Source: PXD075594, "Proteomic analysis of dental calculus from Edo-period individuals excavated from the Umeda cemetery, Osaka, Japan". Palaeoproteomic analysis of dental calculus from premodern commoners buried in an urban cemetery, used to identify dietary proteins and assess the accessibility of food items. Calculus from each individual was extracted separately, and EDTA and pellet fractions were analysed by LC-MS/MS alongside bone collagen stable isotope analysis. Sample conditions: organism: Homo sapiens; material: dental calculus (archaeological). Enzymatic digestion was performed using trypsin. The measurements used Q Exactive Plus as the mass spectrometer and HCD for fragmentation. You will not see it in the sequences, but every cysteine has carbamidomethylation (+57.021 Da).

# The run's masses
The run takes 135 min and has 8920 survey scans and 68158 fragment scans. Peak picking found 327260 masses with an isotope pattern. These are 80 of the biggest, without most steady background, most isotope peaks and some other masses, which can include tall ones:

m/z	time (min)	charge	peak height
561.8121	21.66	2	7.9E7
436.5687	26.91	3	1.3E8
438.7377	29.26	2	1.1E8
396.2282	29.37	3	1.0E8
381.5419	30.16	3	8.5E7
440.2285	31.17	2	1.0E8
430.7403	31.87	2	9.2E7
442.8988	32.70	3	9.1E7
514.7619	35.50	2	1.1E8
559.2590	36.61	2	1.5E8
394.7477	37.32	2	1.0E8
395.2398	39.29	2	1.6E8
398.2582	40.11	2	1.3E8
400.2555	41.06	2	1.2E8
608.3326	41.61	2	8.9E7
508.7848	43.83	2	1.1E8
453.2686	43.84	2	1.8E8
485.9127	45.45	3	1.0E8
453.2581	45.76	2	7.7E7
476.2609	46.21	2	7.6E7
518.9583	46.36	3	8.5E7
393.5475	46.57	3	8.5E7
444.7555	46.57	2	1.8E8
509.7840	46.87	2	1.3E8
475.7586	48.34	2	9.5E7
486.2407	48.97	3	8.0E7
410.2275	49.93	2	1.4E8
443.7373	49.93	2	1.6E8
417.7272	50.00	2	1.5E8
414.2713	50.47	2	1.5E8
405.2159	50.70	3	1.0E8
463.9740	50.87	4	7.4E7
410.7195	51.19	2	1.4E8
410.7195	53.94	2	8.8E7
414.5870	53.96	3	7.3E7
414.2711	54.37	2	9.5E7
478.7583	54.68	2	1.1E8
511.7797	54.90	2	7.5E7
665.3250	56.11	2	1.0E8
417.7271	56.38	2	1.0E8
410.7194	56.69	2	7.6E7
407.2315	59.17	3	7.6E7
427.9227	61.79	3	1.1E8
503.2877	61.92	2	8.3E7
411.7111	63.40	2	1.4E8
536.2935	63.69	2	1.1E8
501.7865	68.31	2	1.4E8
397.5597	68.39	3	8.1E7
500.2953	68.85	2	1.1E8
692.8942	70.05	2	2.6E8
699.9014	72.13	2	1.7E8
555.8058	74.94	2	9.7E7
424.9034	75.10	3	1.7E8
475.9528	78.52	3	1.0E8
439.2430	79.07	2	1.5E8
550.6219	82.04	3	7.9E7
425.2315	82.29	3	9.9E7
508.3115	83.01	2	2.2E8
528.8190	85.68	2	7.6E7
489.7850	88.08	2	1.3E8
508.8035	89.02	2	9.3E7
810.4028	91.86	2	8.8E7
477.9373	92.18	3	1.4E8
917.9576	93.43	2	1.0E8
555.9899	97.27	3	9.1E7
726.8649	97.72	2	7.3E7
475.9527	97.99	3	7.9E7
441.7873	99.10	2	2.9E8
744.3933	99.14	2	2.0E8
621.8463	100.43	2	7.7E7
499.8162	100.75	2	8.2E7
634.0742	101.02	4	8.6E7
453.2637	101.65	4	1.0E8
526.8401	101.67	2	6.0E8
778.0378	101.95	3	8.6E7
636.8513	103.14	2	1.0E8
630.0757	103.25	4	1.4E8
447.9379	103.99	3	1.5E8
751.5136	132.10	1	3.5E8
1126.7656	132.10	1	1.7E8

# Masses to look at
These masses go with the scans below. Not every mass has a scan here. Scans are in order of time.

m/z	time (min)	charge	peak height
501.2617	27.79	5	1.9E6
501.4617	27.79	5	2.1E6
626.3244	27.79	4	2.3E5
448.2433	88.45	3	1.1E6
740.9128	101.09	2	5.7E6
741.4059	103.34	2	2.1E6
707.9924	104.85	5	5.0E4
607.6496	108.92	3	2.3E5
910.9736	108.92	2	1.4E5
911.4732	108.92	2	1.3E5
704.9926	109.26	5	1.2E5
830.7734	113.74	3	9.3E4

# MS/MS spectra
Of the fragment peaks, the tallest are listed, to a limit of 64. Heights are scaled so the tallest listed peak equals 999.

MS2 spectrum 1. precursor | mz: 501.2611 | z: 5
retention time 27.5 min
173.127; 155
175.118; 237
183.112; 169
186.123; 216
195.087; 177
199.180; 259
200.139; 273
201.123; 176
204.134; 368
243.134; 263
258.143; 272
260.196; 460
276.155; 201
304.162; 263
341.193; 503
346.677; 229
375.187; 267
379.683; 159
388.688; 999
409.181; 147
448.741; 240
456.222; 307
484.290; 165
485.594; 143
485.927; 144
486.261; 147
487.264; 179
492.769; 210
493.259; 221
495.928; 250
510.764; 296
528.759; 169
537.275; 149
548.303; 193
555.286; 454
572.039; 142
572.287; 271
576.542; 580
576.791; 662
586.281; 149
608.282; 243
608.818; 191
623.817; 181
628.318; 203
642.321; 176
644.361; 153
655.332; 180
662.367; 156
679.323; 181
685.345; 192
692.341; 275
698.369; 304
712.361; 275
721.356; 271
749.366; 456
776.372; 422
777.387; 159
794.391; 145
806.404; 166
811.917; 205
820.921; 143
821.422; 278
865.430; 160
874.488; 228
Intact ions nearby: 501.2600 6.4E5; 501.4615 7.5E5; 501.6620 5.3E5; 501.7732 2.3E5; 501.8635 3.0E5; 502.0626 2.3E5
Top hit: AKFERTKPHCNIGTIGHVDHGK, probability 99%
Identified fragments: {"y2 +GK": 204.13, "y3 +H": 341.19, "y4 +D": 456.22, "y5 +V": 555.29, "y6 +H": 692.34, "y6^2": 346.68, "y7 +G": 749.37, "y7^2": 375.19, "y10^2 +GTI": 510.76, "b2 +AK": 200.14, "b9^2": 548.30, "b10^2 +C": 628.32, "b11^2 +N": 685.35, "b14^2 +IGT": 820.92, "b19^3": 721.36, "y2-18": 186.12, "y5-18": 537.28, "b2-17": 183.11, "b14-18^2": 811.92, "GHVD internal": 409.18, "b14^2 isotope": 821.42}

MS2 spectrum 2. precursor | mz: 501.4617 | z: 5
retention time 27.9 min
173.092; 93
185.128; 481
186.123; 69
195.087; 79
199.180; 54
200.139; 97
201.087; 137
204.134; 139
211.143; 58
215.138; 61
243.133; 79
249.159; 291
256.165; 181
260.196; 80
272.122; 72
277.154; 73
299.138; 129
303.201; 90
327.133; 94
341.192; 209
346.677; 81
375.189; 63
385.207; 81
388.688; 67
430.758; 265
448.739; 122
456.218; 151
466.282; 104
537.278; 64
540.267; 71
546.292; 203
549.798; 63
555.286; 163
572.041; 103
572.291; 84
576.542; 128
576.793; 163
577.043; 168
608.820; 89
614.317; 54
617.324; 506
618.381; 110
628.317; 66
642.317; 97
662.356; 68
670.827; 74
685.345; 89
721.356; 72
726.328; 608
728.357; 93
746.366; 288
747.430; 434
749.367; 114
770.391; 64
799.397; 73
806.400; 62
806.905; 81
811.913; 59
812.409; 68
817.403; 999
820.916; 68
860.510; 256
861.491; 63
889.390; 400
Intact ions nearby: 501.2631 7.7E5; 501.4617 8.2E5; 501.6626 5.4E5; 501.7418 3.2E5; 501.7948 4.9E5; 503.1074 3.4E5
Top hit: AKFERTKPHCNIGTIGHVDHGK as its M+1 isotope, probability 99%
Identified fragments: {"y2 +GK": 204.13, "y3 +H": 341.19, "y4 +D": 456.22, "y5 +V": 555.29, "y6^2 +H": 346.68, "y7 +G": 749.37, "y7^2": 375.19, "b2 +AK": 200.14, "b7": 861.49, "b10^2 +PHC": 628.32, "b11^2 +N": 685.35, "b13^2 +IG": 770.39, "b14^2 +T": 820.92, "b19^3": 721.36, "y2-18": 186.12, "y5-18": 537.28, "b14-18^2": 811.91, "b14-17^2": 812.41}

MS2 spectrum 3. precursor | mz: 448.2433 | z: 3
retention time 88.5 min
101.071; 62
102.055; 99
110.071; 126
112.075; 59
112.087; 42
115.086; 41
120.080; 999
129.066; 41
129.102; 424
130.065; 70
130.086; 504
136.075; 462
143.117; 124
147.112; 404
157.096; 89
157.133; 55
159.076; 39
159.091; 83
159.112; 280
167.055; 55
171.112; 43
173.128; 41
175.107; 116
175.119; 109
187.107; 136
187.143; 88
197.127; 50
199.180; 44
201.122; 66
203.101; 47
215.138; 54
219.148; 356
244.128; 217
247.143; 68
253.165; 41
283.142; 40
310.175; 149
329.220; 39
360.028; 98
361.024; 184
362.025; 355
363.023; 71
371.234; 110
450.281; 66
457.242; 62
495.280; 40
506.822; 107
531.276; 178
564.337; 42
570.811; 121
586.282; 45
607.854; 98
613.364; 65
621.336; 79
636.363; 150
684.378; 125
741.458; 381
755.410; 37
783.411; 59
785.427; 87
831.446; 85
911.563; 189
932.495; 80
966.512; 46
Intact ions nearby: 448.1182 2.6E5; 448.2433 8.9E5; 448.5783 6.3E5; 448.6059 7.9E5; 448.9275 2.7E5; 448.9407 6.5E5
Top hit: TTLRWVEFYK, probability 99%
Identified fragments: {"y1 +K": 147.11, "y2 +Y": 310.18, "y3 +F": 457.24, "y4 +E": 586.28, "y8^2": 570.81, "y9^2 +T": 621.34, "b2 +TT": 203.10, "y1-18": 129.10, "y1-17": 130.09, "a2": 175.11, "E immonium": 102.06, "R-17 immonium": 112.09, "F immonium": 120.08, "Y immonium": 136.08, "W immonium": 159.09}

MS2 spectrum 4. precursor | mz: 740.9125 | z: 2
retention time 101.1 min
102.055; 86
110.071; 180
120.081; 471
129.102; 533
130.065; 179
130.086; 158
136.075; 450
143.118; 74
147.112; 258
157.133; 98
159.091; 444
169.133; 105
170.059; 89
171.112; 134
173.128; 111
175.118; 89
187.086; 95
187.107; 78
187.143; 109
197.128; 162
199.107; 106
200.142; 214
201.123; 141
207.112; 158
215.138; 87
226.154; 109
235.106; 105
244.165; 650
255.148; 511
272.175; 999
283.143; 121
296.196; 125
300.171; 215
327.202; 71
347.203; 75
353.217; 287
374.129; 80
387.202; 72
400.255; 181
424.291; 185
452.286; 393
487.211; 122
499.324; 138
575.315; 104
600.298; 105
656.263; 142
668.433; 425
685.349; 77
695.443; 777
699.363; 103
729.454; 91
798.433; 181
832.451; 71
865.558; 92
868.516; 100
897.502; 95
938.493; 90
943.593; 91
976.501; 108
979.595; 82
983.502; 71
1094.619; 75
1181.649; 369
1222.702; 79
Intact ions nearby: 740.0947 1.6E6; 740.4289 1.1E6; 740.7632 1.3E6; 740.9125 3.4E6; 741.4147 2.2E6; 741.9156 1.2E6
Top hit: WLSDNGIPVVGVPK, probability 99%
Identified fragments: {"y1 +K": 147.11, "y2 +P": 244.17, "y4 +GV": 400.26, "y5 +V": 499.32, "y7 +PV": 695.44, "y9 +GI": 865.56, "y10 +N": 979.60, "y11 +D": 1094.62, "y12 +S": 1181.65, "b2 +WL": 300.17, "b3 +S": 387.20, "y1-18": 129.10, "y1-17": 130.09, "y2-18": 226.15, "b6-17": 656.26, "a2": 272.18, "PVV internal": 296.20, "PVVG internal": 353.22, "SDNG internal": 374.13, "PVVGV internal": 452.29, "W immonium": 159.09}

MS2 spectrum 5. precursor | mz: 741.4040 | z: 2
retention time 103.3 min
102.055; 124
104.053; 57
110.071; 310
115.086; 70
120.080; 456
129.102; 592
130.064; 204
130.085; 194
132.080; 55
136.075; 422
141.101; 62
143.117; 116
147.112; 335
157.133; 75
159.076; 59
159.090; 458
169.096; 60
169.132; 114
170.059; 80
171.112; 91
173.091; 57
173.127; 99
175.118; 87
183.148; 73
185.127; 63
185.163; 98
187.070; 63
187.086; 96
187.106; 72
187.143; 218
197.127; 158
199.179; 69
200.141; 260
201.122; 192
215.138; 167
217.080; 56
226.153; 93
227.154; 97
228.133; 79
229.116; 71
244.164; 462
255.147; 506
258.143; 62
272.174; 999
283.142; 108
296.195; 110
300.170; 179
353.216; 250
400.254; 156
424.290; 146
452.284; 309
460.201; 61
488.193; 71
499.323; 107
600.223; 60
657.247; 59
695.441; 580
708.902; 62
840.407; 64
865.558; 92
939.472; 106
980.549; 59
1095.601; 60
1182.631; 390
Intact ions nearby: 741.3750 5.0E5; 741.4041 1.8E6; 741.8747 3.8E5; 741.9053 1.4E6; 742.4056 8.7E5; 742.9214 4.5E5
Against scan 4, this peptide measures about 0.98 Da heavier. The peaks in common include that scan's b2, y1, y2, y4, y5, y7 and y9. Shifted by that mass: that scan's y11 to 1095.60, y12 to 1182.63.
Top hit: WLSDN[Deamidated]GIPVVGVPK, probability 95%
Identified fragments: {"y1 +K": 147.11, "y2 +P": 244.16, "y4 +GV": 400.25, "y5 +V": 499.32, "y7 +PV": 695.44, "y9 +GI": 865.56, "y11 +DN[Deamidated]": 1095.60, "y12 +S": 1182.63, "b2 +WL": 300.17, "y1-18": 129.10, "y1-17": 130.09, "y2-18": 226.15, "b5-17": 600.22, "b6-17": 657.25, "a2": 272.17, "PVV internal": 296.20, "PVVG internal": 353.22, "PVVGV internal": 452.28, "W immonium": 159.09}

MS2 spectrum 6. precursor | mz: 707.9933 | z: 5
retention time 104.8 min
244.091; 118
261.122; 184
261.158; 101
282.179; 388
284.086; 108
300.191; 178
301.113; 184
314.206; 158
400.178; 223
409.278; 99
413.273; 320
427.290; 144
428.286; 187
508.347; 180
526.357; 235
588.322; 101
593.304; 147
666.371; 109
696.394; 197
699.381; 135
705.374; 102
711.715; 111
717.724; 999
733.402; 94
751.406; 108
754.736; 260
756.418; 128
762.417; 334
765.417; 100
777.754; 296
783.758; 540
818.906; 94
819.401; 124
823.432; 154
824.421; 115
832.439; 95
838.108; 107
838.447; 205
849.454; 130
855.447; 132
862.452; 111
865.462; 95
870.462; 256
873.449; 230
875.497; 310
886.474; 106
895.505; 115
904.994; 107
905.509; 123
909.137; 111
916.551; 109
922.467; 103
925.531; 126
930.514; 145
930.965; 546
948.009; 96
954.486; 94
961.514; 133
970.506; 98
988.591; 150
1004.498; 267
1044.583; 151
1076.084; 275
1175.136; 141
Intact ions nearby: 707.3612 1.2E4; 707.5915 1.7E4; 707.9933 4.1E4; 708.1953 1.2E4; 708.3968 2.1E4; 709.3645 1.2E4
Top hit: VTVLIVGQDPYPTPGHAM[Oxidation]GLSFSLRPEVKPLAK as its M+2 isotope, probability 70% or VTVLIVGQDPYPTP[Oxidation]GHAMGLSFSLRPEVKPLAK as its M+2 isotope, probability 15% or VTVLIVGQDPYPTPGHAMGLSFSLRP[Oxidation]EVKPLAK as its M+2 isotope, probability 5%
Identified fragments under the best match: {"y4": 428.29, "y17^2": 930.51, "y18^3 +H": 666.37, "y20^2 +PG": 1076.08, "y20^3": 717.72, "y21^3 +T": 751.41, "y22^2 +P": 1175.14, "y22^3": 783.76, "y23^3 +Y": 838.11, "y24^3 +P": 870.46, "y27^3 +GQD": 970.51, "b3 +VTV": 300.19, "b4 +L": 413.27, "b5 +I": 526.36, "b9": 925.53, "b17^2": 873.45, "y3-17": 314.21, "b3-18": 282.18, "b5-18": 508.35, "QD internal": 244.09, "PY internal": 261.12, "GQD internal": 301.11, "VGQD internal": 400.18, "TVLI internal": 427.29, "y23^3 isotope": 838.45}

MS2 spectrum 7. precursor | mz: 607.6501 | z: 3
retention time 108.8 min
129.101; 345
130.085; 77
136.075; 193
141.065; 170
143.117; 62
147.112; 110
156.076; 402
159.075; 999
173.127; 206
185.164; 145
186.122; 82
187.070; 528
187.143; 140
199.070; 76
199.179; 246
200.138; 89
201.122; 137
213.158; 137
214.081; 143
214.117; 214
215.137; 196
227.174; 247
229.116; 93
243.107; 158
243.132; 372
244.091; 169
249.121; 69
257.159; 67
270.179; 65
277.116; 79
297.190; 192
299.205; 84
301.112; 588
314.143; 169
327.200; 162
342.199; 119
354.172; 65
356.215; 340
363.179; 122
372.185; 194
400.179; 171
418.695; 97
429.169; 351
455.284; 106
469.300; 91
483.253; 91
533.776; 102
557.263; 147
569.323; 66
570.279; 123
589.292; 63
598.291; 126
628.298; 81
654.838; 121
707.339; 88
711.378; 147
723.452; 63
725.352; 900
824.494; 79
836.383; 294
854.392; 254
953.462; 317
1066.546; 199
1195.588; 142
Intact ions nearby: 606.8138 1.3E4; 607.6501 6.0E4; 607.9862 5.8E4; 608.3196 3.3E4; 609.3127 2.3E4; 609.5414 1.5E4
Top hit: DAGGVLLELVEPAKDASH, probability 99%
Identified fragments: {"y1 +H": 156.08, "y2 +S": 243.11, "y3 +A": 314.14, "y4 +D": 429.17, "y5 +K": 557.26, "y6 +A": 628.30, "y7 +P": 725.35, "y7^2": 363.18, "y8 +E": 854.39, "y9 +V": 953.46, "y10 +L": 1066.55, "y10^2": 533.78, "y11 +E": 1195.59, "y11^2": 598.29, "y12^2 +L": 654.84, "y13^2 +L": 711.38, "b2 +DA": 187.07, "b3 +G": 244.09, "b4 +G": 301.11, "b5 +V": 400.18, "y7-18": 707.34, "y7-18^2": 354.17, "y8-18": 836.38, "y8-18^2": 418.70, "y11-18^2": 589.29, "a2": 159.08, "a5": 372.19, "VL-28 internal": 185.16, "LL-28 internal": 199.18, "AK internal": 200.14, "VE-28 internal": 201.12, "VL internal": 213.16, "GGV internal": 214.12, "LE-28 internal": 215.14, "LL internal": 227.17, "VE internal": 229.12, "LE internal": 243.13, "GVL internal": 270.18, "PAK internal": 297.19, "GGVL internal": 327.20, "ELV internal": 342.20, "LLE internal": 356.22, "VLLE internal": 455.28, "LLEL internal": 469.30, "PAKDA internal": 483.25}

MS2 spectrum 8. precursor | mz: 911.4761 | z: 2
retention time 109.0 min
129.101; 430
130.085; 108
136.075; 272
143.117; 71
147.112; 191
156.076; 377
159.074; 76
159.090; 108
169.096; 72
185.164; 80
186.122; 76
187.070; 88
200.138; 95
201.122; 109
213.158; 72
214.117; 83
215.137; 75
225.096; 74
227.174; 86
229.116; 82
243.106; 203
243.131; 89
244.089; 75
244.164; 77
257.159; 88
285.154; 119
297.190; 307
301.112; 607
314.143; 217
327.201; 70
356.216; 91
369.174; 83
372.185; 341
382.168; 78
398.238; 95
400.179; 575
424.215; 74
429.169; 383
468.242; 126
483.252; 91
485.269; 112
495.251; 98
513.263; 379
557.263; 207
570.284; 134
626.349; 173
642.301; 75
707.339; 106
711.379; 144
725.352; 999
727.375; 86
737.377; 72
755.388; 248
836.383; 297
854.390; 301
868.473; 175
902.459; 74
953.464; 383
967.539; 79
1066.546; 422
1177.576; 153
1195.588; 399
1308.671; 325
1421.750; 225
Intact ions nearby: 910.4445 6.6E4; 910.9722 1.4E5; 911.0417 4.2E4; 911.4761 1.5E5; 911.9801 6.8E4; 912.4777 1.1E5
Top hit: DAGGVLLELVEPAKDASH as its M+1 isotope, probability 99%
Identified fragments: {"y1 +H": 156.08, "y2 +S": 243.11, "y3 +A": 314.14, "y4 +D": 429.17, "y5 +K": 557.26, "y7 +PA": 725.35, "y8 +E": 854.39, "y9 +V": 953.46, "y10 +L": 1066.55, "y11 +E": 1195.59, "y12 +L": 1308.67, "y13 +L": 1421.75, "y13^2": 711.38, "b2 +DA": 187.07, "b3 +G": 244.09, "b4 +G": 301.11, "b5 +V": 400.18, "b6 +L": 513.26, "b7 +L": 626.35, "b8 +E": 755.39, "b9 +L": 868.47, "b10 +V": 967.54, "y2-18": 225.10, "y7-18": 707.34, "y8-18": 836.38, "y11-18": 1177.58, "b5-18": 382.17, "b6-18": 495.25, "b8-18": 737.38, "a2": 159.07, "a5": 372.19, "a6": 485.27, "parent-17^2": 902.46, "PA internal": 169.10, "VL-28 internal": 185.16, "AK internal": 200.14, "VE-28 internal": 201.12, "VL internal": 213.16, "GGV internal": 214.12, "LE-28 internal": 215.14, "LL internal": 227.17, "VE internal": 229.12, "LE internal": 243.13, "AGGV internal": 285.15, "PAK internal": 297.19, "GGVL internal": 327.20, "LLE internal": 356.22, "PAKDA internal": 483.25, "PAKDAS internal": 570.28}

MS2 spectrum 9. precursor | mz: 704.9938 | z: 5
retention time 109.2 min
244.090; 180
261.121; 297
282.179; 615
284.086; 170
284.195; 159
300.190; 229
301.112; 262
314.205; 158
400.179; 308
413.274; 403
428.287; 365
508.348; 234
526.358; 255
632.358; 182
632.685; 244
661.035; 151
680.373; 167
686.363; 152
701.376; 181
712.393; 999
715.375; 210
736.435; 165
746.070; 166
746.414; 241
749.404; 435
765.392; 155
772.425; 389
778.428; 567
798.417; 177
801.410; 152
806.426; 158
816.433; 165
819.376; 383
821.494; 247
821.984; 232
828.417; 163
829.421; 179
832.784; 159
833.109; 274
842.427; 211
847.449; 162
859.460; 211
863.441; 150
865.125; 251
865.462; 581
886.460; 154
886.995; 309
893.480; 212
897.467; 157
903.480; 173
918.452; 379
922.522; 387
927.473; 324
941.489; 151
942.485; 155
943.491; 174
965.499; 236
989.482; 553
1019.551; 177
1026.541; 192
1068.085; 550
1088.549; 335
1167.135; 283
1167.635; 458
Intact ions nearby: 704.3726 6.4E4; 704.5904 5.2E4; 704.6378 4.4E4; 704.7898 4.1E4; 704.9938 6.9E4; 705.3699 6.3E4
Top hit: VTVLIVGQDPYPTPGHAMGLSFSLRPEVKPLAK as its M+3 isotope, probability 98%
Identified fragments: {"y4": 428.29, "y13^2": 736.44, "y15^2 +GL": 821.49, "y16^2 +M": 887.00, "y17^2 +A": 922.52, "y18^3 +H": 661.04, "y19^2 +G": 1019.55, "y20^2 +P": 1068.09, "y20^3": 712.39, "y21^3 +T": 746.07, "y22^2 +P": 1167.14, "y22^3": 778.43, "y23^3 +Y": 832.78, "y24^3 +P": 865.13, "y25^3 +D": 903.48, "b3 +VTV": 300.19, "b4 +L": 413.27, "b5 +I": 526.36, "y3-17": 314.21, "b3-18": 282.18, "b5-18": 508.35, "b11-18": 1167.64, "b16-17^2": 829.42, "QD internal": 244.09, "PY internal": 261.12, "GQD internal": 301.11, "VGQD internal": 400.18, "y24^3 isotope": 865.46}

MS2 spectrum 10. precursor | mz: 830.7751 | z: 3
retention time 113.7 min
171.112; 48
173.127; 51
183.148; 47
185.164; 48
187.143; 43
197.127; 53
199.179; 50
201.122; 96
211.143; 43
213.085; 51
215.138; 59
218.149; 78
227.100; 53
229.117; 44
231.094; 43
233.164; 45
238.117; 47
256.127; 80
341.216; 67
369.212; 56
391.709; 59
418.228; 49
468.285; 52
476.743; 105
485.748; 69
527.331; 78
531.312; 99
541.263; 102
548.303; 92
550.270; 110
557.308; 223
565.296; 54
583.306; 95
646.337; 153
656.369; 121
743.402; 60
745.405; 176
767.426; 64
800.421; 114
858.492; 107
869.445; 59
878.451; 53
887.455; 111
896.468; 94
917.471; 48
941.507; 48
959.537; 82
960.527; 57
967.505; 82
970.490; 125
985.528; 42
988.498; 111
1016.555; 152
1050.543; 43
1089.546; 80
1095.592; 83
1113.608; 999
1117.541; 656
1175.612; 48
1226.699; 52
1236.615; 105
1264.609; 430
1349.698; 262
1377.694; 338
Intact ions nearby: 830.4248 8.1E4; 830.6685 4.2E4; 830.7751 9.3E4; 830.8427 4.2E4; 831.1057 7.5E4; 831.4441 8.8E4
Top hit: RGTVIESGSTEFLPGTLVDLAEAK, probability 99%
Identified fragments: {"y2 +AK": 218.15, "y4 +AE": 418.23, "y5 +L": 531.31, "y6 +D": 646.34, "y7 +V": 745.41, "y8 +L": 858.49, "y9 +T": 959.54, "y10 +G": 1016.56, "y11 +P": 1113.61, "y11^2": 557.31, "y12 +L": 1226.70, "b5": 527.33, "b6 +E": 656.37, "b7 +S": 743.40, "b8 +G": 800.42, "b9 +S": 887.46, "b10 +T": 988.50, "b11 +E": 1117.54, "b12 +F": 1264.61, "b13 +L": 1377.69, "y2-17": 201.12, "y11-18": 1095.59, "y11-18^2": 548.30, "b8-18^2": 391.71, "b9-18": 869.45, "b10-18": 970.49, "b10-18^2": 485.75, "b11-18^2": 550.27, "a11": 1089.55, "a12": 1236.62, "a13": 1349.70, "LP-28 internal": 183.15, "TL-28 internal": 187.14, "TL-18 internal": 197.13, "LP internal": 211.14, "TE-18 internal": 213.09, "TL internal": 215.14, "DL internal": 229.12, "TE internal": 231.09, "PGT-18 internal": 238.12, "PGT internal": 256.13, "LPGT internal": 369.21, "PGTLVD internal": 583.31}

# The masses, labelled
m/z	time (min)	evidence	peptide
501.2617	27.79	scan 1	AKFERTKPHCNIGTIGHVDHGK
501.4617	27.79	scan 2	AKFERTKPHCNIGTIGHVDHGK as its M+1 isotope
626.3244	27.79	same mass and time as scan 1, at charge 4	AKFERTKPHCNIGTIGHVDHGK
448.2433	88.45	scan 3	TTLRWVEFYK
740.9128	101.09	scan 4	WLSDNGIPVVGVPK
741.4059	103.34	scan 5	WLSDN[Deamidated]GIPVVGVPK
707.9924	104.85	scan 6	VTVLIVGQDPYPTPGHAM[Oxidation]GLSFSLRPEVKPLAK as its M+2 isotope (site uncertain)
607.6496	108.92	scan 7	DAGGVLLELVEPAKDASH
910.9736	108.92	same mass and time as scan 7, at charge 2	DAGGVLLELVEPAKDASH
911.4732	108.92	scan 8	DAGGVLLELVEPAKDASH as its M+1 isotope
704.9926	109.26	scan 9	VTVLIVGQDPYPTPGHAMGLSFSLRPEVKPLAK as its M+3 isotope
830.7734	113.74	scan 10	RGTVIESGSTEFLPGTLVDLAEAK